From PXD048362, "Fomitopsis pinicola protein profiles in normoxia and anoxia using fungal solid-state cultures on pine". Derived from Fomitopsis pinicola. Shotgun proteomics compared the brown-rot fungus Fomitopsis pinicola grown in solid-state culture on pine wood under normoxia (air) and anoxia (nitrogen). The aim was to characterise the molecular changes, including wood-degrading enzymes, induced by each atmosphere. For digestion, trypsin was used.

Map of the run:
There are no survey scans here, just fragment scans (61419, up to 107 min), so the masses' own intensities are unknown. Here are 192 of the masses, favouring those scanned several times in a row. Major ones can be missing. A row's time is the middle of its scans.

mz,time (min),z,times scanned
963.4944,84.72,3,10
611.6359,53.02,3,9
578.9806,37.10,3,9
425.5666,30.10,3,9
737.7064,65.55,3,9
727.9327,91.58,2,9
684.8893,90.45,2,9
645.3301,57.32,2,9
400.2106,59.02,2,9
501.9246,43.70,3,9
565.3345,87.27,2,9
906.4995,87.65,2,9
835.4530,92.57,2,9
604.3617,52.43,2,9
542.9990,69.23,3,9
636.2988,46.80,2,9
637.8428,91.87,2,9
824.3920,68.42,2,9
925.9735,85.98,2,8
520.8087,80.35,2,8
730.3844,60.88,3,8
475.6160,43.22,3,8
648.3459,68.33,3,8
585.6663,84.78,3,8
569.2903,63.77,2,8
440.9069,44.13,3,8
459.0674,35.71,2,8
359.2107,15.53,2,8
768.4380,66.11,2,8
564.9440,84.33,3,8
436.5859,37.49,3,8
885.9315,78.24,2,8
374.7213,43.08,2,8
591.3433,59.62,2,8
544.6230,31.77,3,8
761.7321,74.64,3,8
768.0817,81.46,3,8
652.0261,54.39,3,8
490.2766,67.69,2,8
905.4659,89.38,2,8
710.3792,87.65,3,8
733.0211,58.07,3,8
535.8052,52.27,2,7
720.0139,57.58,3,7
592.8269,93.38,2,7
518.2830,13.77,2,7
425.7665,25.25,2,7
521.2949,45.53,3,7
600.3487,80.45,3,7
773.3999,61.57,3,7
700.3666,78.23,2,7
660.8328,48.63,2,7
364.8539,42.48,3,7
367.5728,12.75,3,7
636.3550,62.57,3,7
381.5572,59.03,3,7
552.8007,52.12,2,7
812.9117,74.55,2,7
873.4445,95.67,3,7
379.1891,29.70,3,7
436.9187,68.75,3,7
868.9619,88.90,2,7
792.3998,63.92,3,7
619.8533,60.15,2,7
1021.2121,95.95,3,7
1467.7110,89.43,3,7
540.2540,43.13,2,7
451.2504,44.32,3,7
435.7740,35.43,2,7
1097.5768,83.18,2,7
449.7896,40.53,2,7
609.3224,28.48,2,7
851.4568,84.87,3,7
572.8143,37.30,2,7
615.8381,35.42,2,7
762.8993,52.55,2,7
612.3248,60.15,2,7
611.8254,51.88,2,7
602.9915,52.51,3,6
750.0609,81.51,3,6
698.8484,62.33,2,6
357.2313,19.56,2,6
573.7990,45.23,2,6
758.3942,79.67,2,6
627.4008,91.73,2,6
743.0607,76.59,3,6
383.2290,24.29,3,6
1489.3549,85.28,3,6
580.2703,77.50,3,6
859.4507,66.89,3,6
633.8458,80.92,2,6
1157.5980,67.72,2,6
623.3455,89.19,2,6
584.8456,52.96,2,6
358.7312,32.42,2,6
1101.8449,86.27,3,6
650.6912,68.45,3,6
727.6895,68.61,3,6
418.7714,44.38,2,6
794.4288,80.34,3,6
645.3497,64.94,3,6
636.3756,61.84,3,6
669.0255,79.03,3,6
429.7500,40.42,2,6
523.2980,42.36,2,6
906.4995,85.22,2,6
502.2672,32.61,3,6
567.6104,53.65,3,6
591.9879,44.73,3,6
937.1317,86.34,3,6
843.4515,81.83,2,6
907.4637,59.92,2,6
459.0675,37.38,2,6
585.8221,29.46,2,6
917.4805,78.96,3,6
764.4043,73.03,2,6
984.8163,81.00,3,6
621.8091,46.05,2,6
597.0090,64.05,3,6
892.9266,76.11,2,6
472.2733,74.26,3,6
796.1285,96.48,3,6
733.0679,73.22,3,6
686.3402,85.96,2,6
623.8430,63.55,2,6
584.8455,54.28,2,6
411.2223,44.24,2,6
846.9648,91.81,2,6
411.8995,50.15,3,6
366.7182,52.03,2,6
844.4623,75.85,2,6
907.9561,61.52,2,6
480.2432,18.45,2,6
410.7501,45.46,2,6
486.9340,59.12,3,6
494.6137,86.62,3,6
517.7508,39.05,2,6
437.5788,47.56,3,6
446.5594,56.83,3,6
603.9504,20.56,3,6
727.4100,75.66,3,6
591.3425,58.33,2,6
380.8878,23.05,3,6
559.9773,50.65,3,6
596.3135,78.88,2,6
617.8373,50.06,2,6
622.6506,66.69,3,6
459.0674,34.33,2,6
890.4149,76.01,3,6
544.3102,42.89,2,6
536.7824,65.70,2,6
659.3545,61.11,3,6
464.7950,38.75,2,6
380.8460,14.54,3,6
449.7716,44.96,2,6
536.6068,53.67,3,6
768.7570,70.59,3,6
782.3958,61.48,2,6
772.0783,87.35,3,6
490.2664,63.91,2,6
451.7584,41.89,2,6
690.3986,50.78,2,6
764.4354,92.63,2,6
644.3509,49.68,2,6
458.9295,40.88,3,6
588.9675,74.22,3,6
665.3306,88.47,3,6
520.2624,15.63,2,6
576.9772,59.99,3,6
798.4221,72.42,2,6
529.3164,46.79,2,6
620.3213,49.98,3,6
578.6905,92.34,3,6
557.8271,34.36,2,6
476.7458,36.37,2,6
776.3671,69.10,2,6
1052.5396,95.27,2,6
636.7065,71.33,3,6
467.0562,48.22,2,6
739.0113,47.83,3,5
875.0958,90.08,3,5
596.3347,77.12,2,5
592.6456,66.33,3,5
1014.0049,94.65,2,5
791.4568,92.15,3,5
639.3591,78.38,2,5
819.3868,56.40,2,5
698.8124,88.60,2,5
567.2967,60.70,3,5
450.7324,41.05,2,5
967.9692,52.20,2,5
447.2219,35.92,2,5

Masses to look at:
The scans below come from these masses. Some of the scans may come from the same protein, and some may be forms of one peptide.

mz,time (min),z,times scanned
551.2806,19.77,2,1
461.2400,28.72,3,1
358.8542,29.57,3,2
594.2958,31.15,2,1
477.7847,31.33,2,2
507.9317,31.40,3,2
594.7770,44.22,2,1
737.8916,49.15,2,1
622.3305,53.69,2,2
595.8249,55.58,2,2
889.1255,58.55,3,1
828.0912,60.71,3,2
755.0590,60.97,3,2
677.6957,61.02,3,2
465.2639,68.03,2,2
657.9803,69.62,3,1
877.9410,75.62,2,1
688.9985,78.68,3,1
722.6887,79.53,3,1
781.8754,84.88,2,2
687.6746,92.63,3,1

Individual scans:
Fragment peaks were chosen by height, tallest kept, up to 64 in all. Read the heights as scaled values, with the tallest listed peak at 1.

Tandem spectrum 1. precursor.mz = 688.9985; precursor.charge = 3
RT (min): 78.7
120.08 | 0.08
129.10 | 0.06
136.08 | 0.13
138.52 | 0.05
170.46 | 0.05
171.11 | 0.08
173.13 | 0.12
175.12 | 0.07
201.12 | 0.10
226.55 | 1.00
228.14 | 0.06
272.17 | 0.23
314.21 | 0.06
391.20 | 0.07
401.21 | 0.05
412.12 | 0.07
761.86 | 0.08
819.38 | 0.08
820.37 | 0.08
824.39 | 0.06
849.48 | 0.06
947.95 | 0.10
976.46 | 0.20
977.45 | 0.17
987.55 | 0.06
Putative peptide: LGGSLDWDRVAFTMDEPR (probable, 90%)
Peak assignments: 120.08 = Imm-F | 171.11 = b2 | 175.12 = y1 | 228.14 = b3 | 272.17 = y2 | 401.21 = y3 | 761.86 = y12++ | 819.38 = y13++ | 824.39 = b15-NH3++ | 947.95 = y16++ | 976.46 = y17++

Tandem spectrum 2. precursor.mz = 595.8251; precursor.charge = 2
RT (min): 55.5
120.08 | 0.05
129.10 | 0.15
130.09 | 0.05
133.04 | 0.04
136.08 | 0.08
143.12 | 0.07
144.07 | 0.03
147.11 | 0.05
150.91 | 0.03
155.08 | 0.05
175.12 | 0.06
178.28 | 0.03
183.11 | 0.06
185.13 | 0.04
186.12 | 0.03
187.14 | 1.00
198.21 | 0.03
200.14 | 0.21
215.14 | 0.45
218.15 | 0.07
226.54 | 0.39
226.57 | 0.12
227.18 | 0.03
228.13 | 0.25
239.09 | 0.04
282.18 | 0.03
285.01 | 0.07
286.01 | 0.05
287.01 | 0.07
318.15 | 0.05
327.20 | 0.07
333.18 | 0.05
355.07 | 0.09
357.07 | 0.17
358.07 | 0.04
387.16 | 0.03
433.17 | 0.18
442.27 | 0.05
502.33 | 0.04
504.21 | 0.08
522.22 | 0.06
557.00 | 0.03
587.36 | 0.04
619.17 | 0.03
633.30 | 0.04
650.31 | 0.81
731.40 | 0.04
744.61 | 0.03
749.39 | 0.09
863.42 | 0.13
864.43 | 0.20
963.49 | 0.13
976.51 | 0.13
Putative peptide: TLLNVPGYDAK (confident, 99%)
Peak assignments: 129.10 = y1-H2O | 130.09 = y1-NH3 | 136.08 = Imm-Y | 147.11 = y1 | 155.08 = internal-PG | 187.14 = a2 | 200.14 = y2-H2O | 215.14 = b2 | 218.15 = y2 | 227.18 = internal-LL | 318.15 = internal-PGY | 333.18 = y3 | 433.17 = internal-PGYD | 442.27 = b4 | 504.21 = internal-PGYDA | 650.31 = y6 | 749.39 = y7 | 863.42 = y8 | 976.51 = y9
Likely interfering peptide: NLVC(cam)SDLLTR (2+), giving 175.12 = y1 | 228.13 = b2 | 327.20 = b3 | 502.33 = y4 | 864.43 = y7 | 963.49 = y8

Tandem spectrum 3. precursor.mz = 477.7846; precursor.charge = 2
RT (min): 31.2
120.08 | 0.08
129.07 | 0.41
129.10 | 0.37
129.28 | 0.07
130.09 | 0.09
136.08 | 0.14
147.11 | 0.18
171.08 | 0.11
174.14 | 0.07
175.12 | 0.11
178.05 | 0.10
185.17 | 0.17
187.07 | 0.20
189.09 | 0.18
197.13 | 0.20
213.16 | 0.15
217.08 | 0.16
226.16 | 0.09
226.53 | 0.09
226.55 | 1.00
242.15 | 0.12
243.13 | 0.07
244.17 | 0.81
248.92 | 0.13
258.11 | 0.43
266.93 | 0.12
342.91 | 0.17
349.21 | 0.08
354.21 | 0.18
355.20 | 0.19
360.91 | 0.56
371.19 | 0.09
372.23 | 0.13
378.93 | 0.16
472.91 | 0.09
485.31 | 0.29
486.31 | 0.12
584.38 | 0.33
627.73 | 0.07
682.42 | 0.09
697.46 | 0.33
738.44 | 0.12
Putative peptide: AGELVIQPK (confident, 99%)
Peak assignments: 129.07 = b2 | 129.10 = y1-H2O | 130.09 = y1-NH3 | 147.11 = y1 | 226.16 = y2-H2O | 244.17 = y2 | 258.11 = b3 | 354.21 = y3-H2O | 355.20 = y3-NH3 | 371.19 = b4 | 372.23 = y3 | 485.31 = y4 | 584.38 = y5 | 697.46 = y6

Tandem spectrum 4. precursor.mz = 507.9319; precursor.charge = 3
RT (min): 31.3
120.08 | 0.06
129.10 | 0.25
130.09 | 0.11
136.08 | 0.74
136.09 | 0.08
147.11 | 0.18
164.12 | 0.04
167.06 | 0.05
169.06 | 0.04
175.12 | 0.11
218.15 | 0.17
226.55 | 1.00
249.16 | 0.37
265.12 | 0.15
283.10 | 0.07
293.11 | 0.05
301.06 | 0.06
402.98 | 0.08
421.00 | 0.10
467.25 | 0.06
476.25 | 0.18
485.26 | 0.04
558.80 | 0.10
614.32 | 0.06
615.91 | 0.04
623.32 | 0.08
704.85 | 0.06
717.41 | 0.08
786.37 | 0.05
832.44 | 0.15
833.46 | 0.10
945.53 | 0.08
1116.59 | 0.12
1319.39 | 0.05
Putative peptide: LYEGNLDEKEIAK (confident, 99%)
Peak assignments: 129.10 = y1-H2O | 130.09 = y1-NH3 | 136.08 = Imm-Y | 147.11 = y1 | 218.15 = y2 | 249.16 = a2 | 265.12 = internal-YE-CO | 293.11 = internal-YE | 558.80 = y10++ | 614.32 = y11-H2O++ | 623.32 = y11++ | 704.85 = y12++ | 717.41 = y6 | 832.44 = y7 | 945.53 = y8 | 1116.59 = y10

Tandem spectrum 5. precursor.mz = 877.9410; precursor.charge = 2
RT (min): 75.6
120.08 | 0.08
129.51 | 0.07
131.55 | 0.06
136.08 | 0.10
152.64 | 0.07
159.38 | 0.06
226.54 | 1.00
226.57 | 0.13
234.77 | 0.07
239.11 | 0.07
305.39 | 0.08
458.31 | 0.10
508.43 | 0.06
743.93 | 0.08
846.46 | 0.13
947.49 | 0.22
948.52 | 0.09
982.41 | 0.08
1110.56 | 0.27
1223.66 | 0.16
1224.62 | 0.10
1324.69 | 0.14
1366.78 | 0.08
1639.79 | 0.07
Putative peptide: SSQQTLYTC(cam)LDLGLR (probable, 90%)
Peak assignments: 136.08 = Imm-Y | 458.31 = y4 | 846.46 = y7 | 947.49 = y8 | 1110.56 = y9 | 1223.66 = y10 | 1324.69 = y11

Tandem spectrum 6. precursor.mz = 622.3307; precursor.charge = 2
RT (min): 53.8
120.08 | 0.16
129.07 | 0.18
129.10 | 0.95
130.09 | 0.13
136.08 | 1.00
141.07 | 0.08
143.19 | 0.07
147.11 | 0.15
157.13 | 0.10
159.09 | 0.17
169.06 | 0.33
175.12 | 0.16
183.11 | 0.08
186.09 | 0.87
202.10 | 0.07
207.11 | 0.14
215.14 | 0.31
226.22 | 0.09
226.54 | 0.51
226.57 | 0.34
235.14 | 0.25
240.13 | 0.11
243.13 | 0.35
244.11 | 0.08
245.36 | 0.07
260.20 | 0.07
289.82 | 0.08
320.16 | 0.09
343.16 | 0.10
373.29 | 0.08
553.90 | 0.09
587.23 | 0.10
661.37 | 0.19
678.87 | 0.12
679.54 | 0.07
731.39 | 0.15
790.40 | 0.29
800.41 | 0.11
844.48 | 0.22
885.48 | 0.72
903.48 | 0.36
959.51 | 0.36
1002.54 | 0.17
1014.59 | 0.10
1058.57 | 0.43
Putative peptide: GQVDLDNEILK (confident, 99%)
Peak assignments: 129.10 = y1-H2O | 130.09 = y1-NH3 | 147.11 = y1 | 169.06 = b2-NH3 | 186.09 = b2 | 260.20 = y2 | 731.39 = y6 | 844.48 = y7 | 959.51 = y8 | 1058.57 = y9

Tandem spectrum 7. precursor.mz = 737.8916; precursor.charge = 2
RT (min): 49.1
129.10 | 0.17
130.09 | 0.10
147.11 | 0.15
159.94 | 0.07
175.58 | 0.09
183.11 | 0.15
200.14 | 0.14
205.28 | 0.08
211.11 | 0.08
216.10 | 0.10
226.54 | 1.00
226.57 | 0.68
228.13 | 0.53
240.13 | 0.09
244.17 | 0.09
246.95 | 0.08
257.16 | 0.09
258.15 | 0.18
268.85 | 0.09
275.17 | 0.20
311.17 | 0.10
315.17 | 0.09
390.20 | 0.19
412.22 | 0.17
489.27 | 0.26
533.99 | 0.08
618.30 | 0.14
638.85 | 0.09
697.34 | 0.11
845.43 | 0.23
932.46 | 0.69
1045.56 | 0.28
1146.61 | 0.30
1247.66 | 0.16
Putative peptide: LNTTLSNLEVDQK (confident, 99%)
Peak assignments: 129.10 = y1-H2O | 130.09 = y1-NH3 | 147.11 = y1 | 200.14 = a2 | 211.11 = b2-NH3 | 216.10 = internal-NT | 228.13 = b2 | 257.16 = y2-H2O | 258.15 = y2-NH3 | 275.17 = y2 | 311.17 = b3-H2O | 390.20 = y3 | 412.22 = b4-H2O | 489.27 = y4 | 618.30 = y5 | 845.43 = y7 | 932.46 = y8 | 1045.56 = y9 | 1146.61 = y10 | 1247.66 = y11

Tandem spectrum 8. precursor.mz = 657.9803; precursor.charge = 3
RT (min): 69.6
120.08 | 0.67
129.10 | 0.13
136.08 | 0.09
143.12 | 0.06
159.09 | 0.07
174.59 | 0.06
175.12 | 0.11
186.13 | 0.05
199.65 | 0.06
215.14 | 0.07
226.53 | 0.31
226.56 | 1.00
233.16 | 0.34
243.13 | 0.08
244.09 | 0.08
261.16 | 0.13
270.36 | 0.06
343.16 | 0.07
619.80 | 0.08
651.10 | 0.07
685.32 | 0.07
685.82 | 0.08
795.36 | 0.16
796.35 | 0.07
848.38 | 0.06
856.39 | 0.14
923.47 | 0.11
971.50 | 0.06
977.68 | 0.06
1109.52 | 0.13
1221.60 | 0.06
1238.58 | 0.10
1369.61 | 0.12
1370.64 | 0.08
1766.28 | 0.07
Putative peptide: FLENVMEWKEEYQAR (confident, 99%)
Peak assignments: 120.08 = Imm-F | 136.08 = Imm-Y | 159.09 = Imm-W | 175.12 = y1 | 215.14 = internal-LE-CO | 233.16 = a2 | 243.13 = internal-LE | 244.09 = internal-EN | 261.16 = b2 | 343.16 = internal-ENV | 619.80 = y9++ | 685.32 = y10++ | 795.36 = y6 | 856.39 = y13++ | 923.47 = y7 | 1109.52 = y8 | 1238.58 = y9 | 1369.61 = y10

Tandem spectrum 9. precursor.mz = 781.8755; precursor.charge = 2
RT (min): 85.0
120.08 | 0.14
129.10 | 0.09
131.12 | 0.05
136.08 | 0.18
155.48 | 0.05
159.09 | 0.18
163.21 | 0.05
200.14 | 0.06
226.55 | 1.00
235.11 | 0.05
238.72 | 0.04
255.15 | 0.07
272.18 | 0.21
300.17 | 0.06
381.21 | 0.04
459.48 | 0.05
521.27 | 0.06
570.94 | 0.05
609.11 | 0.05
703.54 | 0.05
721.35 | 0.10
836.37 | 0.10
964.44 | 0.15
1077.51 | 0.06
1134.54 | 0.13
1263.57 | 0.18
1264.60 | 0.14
Putative peptide: WLEGIQDWC(cam)ISR (confident, 99%)
Peak assignments: 159.09 = Imm-W | 272.18 = a2 | 300.17 = b2 | 721.35 = y5 | 836.37 = y6 | 964.44 = y7 | 1077.51 = y8 | 1134.54 = y9 | 1263.57 = y10

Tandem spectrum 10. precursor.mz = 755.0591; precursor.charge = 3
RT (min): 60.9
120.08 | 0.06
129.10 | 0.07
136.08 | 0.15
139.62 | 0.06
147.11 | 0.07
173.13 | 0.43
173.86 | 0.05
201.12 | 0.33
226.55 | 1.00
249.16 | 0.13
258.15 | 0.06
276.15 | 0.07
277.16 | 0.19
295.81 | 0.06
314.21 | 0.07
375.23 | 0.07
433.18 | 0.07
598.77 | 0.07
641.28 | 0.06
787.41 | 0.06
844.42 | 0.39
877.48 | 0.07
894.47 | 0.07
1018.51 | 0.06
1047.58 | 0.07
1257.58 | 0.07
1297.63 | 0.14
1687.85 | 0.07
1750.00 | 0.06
Putative peptide: TVLYVPGYDHAGISTQSVVEK (probable, 90%)
Peak assignments: 129.10 = y1-H2O | 136.08 = Imm-Y | 147.11 = y1 | 173.13 = a2 | 201.12 = b2 | 249.16 = internal-LY-CO | 258.15 = y2-H2O | 276.15 = y2 | 277.16 = internal-LY | 314.21 = b3 | 375.23 = y3 | 433.18 = internal-PGYD | 844.42 = y16++ | 877.48 = y8 | 1047.58 = y10 | 1687.85 = y16

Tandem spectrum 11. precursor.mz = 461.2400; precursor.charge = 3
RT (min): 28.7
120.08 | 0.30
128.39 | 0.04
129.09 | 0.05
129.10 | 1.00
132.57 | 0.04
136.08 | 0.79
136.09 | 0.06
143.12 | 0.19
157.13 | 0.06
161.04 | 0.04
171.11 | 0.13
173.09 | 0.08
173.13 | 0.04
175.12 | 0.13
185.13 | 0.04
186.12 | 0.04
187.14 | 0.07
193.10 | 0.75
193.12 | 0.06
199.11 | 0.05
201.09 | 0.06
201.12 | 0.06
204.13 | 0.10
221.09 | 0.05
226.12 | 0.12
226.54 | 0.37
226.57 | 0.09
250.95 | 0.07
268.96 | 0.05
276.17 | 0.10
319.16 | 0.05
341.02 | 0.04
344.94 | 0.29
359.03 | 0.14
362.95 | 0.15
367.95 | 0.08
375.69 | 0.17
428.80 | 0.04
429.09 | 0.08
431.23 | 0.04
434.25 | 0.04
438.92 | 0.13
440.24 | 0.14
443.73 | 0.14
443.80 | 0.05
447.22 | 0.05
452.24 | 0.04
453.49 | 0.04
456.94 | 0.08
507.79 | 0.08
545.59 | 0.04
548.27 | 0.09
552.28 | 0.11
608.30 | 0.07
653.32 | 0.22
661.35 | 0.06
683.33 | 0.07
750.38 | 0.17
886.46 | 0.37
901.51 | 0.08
Putative peptide: GYFKPQLTQDGK (confident, 99%)
Peak assignments: 120.08 = Imm-F | 129.10 = y1-H2O | 136.08 = Imm-Y | 186.12 = y2-H2O | 193.10 = a2 | 204.13 = y2 | 221.09 = b2 | 319.16 = y3 | 443.73 = y8++ | 447.22 = y4 | 507.79 = y9++ | 548.27 = y5 | 661.35 = y6 | 886.46 = y8

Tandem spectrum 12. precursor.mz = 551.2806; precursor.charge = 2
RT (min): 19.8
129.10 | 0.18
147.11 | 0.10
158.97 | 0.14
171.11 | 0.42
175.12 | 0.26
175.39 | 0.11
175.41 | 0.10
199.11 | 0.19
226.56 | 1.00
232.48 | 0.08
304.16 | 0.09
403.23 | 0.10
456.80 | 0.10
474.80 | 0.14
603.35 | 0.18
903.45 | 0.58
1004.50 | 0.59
Putative peptide: PTGNESLVER (confident, 99%)
Peak assignments: 171.11 = a2 | 175.12 = y1 | 199.11 = b2 | 304.16 = y2 | 403.23 = y3 | 603.35 = y5 | 903.45 = y8 | 1004.50 = y9

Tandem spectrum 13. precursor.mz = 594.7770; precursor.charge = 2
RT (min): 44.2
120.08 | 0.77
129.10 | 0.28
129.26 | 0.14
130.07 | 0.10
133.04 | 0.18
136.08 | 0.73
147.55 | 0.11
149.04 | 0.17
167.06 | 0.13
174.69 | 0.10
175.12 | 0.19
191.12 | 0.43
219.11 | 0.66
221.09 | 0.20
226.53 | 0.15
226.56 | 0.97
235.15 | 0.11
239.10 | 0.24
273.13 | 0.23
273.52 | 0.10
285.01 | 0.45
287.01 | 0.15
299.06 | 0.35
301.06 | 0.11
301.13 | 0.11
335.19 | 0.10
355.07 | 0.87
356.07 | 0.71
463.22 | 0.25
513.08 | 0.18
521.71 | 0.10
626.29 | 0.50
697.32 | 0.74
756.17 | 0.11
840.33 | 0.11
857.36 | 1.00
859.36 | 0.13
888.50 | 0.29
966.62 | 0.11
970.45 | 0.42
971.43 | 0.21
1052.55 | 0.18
Putative peptide: FALC(cam)AYSSGGR (confident, 99%)
Peak assignments: 120.08 = Imm-F | 133.04 = Imm-C(cam) | 136.08 = Imm-Y | 175.12 = y1 | 191.12 = a2 | 219.11 = b2 | 463.22 = y5 | 626.29 = y6 | 697.32 = y7 | 840.33 = y8-NH3 | 857.36 = y8 | 970.45 = y9

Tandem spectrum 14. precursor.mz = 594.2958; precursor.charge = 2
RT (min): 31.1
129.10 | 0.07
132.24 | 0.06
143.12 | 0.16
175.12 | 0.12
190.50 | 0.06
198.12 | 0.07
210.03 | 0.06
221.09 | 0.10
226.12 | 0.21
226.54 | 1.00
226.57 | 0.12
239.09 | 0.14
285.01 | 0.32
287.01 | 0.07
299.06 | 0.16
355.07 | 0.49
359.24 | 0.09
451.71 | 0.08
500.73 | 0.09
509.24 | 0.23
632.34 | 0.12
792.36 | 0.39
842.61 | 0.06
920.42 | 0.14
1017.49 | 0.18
Putative peptide: GIPQC(cam)GTDALR (confident, 99%)
Peak assignments: 143.12 = a2 | 175.12 = y1 | 359.24 = y3 | 451.71 = y8-H2O++ | 500.73 = y9-NH3++ | 509.24 = y9++ | 632.34 = y6 | 792.36 = y7 | 920.42 = y8 | 1017.49 = y9

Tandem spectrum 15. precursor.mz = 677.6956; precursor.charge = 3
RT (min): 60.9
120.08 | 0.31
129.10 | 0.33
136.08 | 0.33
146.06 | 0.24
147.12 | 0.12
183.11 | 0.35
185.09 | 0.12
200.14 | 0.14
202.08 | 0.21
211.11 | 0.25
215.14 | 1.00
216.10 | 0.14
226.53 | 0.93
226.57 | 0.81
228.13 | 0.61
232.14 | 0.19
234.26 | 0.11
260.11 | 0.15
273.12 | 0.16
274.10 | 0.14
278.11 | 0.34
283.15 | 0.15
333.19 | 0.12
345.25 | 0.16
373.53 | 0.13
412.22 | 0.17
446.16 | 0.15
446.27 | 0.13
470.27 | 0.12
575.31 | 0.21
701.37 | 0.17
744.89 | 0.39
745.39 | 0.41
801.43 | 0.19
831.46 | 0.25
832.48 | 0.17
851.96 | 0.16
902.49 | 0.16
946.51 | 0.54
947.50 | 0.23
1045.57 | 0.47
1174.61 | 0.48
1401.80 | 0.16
Compared with scan 7, this peptide measures about 556.30 Da heavier. Recurring here: scan 7's b2. Shifted by that mass: that scan's y2 to 831.46 (y7 here), y3 to 946.51 (y8 here), y4 to 1045.57 (y9 here), y5 to 1174.61 (y10 here).
Putative peptide: LNTTLSNLEVDQKELTGR (confident, 99%)
Peak assignments: 200.14 = a2 | 211.11 = b2-NH3 | 228.13 = b2 | 232.14 = y2 | 333.19 = y3 | 412.22 = b4-H2O | 446.27 = y4 | 575.31 = y5 | 701.37 = y12++ | 744.89 = y13++ | 745.39 = y13++ M+1 | 801.43 = y14++ | 831.46 = y7 | 851.96 = y15++ | 902.49 = y16++ | 946.51 = y8 | 1045.57 = y9 | 1174.61 = y10

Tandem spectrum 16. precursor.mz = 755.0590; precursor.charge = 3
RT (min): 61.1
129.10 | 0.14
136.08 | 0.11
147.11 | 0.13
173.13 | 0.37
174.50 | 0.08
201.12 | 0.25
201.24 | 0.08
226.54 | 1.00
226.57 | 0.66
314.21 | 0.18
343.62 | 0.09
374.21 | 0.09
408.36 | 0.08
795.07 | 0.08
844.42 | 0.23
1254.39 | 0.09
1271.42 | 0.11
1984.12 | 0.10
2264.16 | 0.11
The same precursor as scan 10 and at about the same time. The peaks in common include that scan's b2, b3, y1 and y16++.
Putative peptide: TVLYVPGYDHAGISTQSVVEK (possible, 60%)
Peak assignments: 129.10 = y1-H2O | 136.08 = Imm-Y | 147.11 = y1 | 173.13 = a2 | 201.12 = b2 | 314.21 = b3 | 844.42 = y16++

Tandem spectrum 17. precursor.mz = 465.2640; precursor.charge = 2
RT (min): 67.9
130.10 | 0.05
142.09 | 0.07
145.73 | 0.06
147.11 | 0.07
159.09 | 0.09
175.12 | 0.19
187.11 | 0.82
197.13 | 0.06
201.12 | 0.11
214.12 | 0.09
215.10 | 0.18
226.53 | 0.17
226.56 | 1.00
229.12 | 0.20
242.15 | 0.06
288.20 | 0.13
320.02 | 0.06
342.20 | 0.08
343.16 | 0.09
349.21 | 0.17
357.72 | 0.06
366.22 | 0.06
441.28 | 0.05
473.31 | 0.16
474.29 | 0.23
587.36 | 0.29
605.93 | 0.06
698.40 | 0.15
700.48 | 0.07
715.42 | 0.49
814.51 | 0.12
Putative peptide: DVQLWIR (confident, 99%)
Peak assignments: 159.09 = Imm-W | 175.12 = y1 | 187.11 = a2 | 215.10 = b2 | 242.15 = internal-QL | 288.20 = y2 | 343.16 = b3 | 474.29 = y3 | 587.36 = y4 | 698.40 = y5-NH3 | 715.42 = y5 | 814.51 = y6

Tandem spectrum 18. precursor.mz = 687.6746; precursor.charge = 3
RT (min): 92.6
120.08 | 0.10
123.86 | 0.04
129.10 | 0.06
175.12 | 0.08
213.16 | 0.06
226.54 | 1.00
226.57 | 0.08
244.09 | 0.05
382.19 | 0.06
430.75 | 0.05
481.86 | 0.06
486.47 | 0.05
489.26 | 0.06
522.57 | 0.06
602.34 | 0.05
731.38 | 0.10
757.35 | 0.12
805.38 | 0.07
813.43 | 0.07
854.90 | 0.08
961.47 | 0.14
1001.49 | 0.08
Putative peptide: MLHPFMPFVTEELWQR (confident, 99%)
Peak assignments: 120.08 = Imm-F | 175.12 = y1 | 382.19 = b3 | 489.26 = y3 | 602.34 = y4 | 731.38 = y5 | 757.35 = b6 | 961.47 = y7 | 1001.49 = b8

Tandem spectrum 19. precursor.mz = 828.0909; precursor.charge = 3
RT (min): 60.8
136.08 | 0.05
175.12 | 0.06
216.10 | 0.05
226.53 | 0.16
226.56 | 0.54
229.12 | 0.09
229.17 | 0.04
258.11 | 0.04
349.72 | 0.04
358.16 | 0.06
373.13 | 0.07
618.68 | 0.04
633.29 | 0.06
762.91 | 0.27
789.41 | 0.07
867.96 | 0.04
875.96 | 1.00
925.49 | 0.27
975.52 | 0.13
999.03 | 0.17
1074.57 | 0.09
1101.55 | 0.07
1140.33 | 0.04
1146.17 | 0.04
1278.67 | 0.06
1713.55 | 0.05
Putative peptide: LDEQFVPEPVARPTGNESLVER (probable, 90%)
Peak assignments: 175.12 = y1 | 229.12 = b2 | 258.11 = internal-EQ | 358.16 = b3 | 373.13 = internal-DEQ | 633.29 = b5 | 762.91 = y14++ | 925.49 = y17++ | 999.03 = y18++ | 1101.55 = y10
Likely interfering peptide: SAGYGFVSVATAEAAQK (2+), giving 216.10 = b3 | 789.41 = y8 | 975.52 = y10 | 1278.67 = y13

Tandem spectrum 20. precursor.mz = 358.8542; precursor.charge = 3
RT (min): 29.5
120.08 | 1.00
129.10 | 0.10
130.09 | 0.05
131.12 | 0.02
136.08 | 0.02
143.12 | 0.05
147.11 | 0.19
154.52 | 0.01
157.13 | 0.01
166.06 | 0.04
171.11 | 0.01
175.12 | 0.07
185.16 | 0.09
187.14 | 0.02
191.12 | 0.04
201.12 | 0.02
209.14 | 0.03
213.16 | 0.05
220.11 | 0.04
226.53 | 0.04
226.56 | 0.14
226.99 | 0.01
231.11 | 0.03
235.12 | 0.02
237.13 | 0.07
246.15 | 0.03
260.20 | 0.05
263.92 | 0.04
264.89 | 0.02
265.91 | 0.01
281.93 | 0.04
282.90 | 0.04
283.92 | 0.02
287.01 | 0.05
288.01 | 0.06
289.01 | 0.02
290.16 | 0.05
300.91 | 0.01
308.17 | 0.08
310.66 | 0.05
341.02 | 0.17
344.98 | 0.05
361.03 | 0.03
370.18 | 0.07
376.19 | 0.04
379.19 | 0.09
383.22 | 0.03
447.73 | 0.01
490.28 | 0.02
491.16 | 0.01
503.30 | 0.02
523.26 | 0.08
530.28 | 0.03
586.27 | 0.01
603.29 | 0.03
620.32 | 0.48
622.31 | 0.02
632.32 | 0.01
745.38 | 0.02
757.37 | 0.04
Putative peptide: FAVHPFNSR (confident, 99%)
Peak assignments: 120.08 = Imm-F | 143.12 = internal-AV-CO | 171.11 = internal-AV | 175.12 = y1 | 191.12 = a2 | 209.14 = internal-VH-CO | 235.12 = internal-HP | 237.13 = internal-VH | 308.17 = internal-AVH | 310.66 = y5++ | 370.18 = y6-H2O++ | 376.19 = y3 | 379.19 = y6++ | 523.26 = y4 | 603.29 = y5-NH3 | 620.32 = y5 | 757.37 = y6

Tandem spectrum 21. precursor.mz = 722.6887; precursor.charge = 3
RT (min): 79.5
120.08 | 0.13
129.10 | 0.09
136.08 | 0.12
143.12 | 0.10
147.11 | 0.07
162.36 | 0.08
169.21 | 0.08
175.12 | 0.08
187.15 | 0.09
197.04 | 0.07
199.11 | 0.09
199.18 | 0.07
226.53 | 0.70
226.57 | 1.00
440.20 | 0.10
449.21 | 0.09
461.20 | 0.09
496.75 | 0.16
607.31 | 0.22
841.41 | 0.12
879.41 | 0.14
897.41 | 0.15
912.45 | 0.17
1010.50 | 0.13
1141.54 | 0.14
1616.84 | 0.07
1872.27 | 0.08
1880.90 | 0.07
Putative peptide: RPNDPTESIMIASFPTFDK (probable, 90%)
Peak assignments: 120.08 = Imm-F | 129.10 = y1-H2O | 147.11 = y1 | 440.20 = b8-H2O++ | 449.21 = b8++ | 461.20 = internal-PTFD | 496.75 = b9-H2O++ | 607.31 = y5 | 841.41 = y7 | 897.41 = b8 | 912.45 = y8 | 1010.50 = b9 | 1141.54 = b10

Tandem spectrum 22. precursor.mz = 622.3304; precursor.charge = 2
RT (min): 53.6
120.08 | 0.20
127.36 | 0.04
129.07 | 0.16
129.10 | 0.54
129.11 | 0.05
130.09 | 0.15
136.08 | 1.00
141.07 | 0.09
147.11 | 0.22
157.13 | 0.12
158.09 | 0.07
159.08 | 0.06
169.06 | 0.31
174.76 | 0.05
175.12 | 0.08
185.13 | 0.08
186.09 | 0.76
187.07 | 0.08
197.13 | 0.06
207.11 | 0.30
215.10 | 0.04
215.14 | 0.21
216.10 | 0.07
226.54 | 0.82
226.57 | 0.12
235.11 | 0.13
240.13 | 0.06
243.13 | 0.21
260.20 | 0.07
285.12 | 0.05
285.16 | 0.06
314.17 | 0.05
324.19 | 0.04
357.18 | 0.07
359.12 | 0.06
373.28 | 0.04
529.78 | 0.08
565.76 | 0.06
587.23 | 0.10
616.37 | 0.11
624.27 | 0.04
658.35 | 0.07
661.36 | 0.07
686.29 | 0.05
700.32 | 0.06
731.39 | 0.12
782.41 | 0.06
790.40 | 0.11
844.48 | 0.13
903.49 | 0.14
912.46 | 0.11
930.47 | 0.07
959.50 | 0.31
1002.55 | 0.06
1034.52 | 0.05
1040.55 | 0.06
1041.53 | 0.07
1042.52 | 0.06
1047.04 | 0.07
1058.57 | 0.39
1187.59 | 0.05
Same precursor as scan 6 and at about the same time. Recurring here: that scan's b2, y1, y2, y6, y7, y8 and y9.
Putative peptide: GQVDLDNEILK (confident, 99%)
Peak assignments: 129.10 = y1-H2O | 130.09 = y1-NH3 | 147.11 = y1 | 158.09 = a2 | 169.06 = b2-NH3 | 186.09 = b2 | 260.20 = y2 | 285.16 = b3 | 357.18 = internal-NEI | 359.12 = internal-DNE | 373.28 = y3 | 529.78 = y9++ | 616.37 = y5 | 731.39 = y6 | 844.48 = y7 | 959.50 = y8 | 1040.55 = y9-H2O | 1041.53 = y9-NH3 | 1058.57 = y9
Likely interfering peptide: ELVLENVSSVR (2+), giving 175.12 = y1 | 243.13 = b2 | 661.36 = y6 | 790.40 = y7 | 903.49 = y8 | 1002.55 = y9

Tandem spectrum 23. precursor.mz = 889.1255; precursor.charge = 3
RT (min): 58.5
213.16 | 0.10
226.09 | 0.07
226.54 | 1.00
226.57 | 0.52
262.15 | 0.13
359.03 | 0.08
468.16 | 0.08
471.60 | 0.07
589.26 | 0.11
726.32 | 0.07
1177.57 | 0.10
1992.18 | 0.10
Putative peptide: IVVATTRPETMLGDTAIAVHPDDSR (possible, 60%)
Peak assignments: 213.16 = b2 | 262.15 = y2 | 589.26 = y5 | 726.32 = y6 | 1177.57 = y22++

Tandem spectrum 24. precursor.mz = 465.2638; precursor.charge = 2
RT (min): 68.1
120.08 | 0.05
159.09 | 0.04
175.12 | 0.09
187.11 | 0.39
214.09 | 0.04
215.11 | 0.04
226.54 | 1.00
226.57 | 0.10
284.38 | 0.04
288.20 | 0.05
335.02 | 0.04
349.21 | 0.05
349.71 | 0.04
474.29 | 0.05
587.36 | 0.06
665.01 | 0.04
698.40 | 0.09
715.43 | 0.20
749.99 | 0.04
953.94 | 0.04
The same precursor as scan 17 and at about the same time. Recurring here: scan 17's b2, y1, y2, y3, y4 and y5.
Putative peptide: DVQLWIR (confident, 99%)
Peak assignments: 159.09 = Imm-W | 175.12 = y1 | 187.11 = a2 | 215.11 = b2 | 288.20 = y2 | 349.71 = y5-NH3++ | 474.29 = y3 | 587.36 = y4 | 698.40 = y5-NH3 | 715.43 = y5

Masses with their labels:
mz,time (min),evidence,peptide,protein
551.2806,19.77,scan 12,PTGNESLVER,valine--tRNA ligase (S8DM94)
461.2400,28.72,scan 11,GYFKPQLTQDGK,valine--tRNA ligase (S8DM94)
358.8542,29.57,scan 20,FAVHPFNSR,valine--tRNA ligase (S8DM94)
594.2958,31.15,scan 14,GIPQC(cam)GTDALR,valine--tRNA ligase (S8DM94)
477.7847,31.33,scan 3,AGELVIQPK,valine--tRNA ligase (S8DM94)
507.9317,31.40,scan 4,LYEGNLDEKEIAK,valine--tRNA ligase (S8DM94)
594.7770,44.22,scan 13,FALC(cam)AYSSGGR,valine--tRNA ligase (S8DM94)
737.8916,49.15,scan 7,LNTTLSNLEVDQK,valine--tRNA ligase (S8DM94)
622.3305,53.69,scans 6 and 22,GQVDLDNEILK,valine--tRNA ligase (S8DM94)
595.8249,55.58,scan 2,TLLNVPGYDAK,valine--tRNA ligase (S8DM94)
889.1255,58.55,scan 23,IVVATTRPETMLGDTAIAVHPDDSR (uncertain),"valine--tRNA ligase (S8DM94), if the peptide is right"
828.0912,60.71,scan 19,LDEQFVPEPVARPTGNESLVER,valine--tRNA ligase (S8DM94)
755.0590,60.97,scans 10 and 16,TVLYVPGYDHAGISTQSVVEK,valine--tRNA ligase (S8DM94)
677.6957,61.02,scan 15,LNTTLSNLEVDQKELTGR,valine--tRNA ligase (S8DM94)
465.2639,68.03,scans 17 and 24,DVQLWIR,valine--tRNA ligase (S8DM94)
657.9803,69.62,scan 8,FLENVMEWKEEYQAR,valine--tRNA ligase (S8DM94)
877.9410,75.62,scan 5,SSQQTLYTC(cam)LDLGLR,valine--tRNA ligase (S8DM94)
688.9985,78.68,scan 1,LGGSLDWDRVAFTMDEPR,valine--tRNA ligase (S8DM94)
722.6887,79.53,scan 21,RPNDPTESIMIASFPTFDK,valine--tRNA ligase (S8DM94)
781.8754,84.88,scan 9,WLEGIQDWC(cam)ISR,valine--tRNA ligase (S8DM94)
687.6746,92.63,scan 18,MLHPFMPFVTEELWQR,valine--tRNA ligase (S8DM94)

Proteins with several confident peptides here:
- Scans 1, 2, 3, 4, 5, 6, 7, 8, 9, 10, 11, 12, 13, 14, 15, 17, 18, 19, 20, 21, 22 and 24: 20 peptides of valine--tRNA ligase (FOMPIDRAFT_1153714, S8DM94, Fomitopsis schrenkii). These scans cover residues 22-33, 77-97, 115-129, 137-154, 184-212, 266-274, 400-408, 417-428, 589-601, 613-634, 664-685, 745-775, 779-797, 830-836 and 893-903 of its 964 residues. Scans 16 and 23 may belong here too.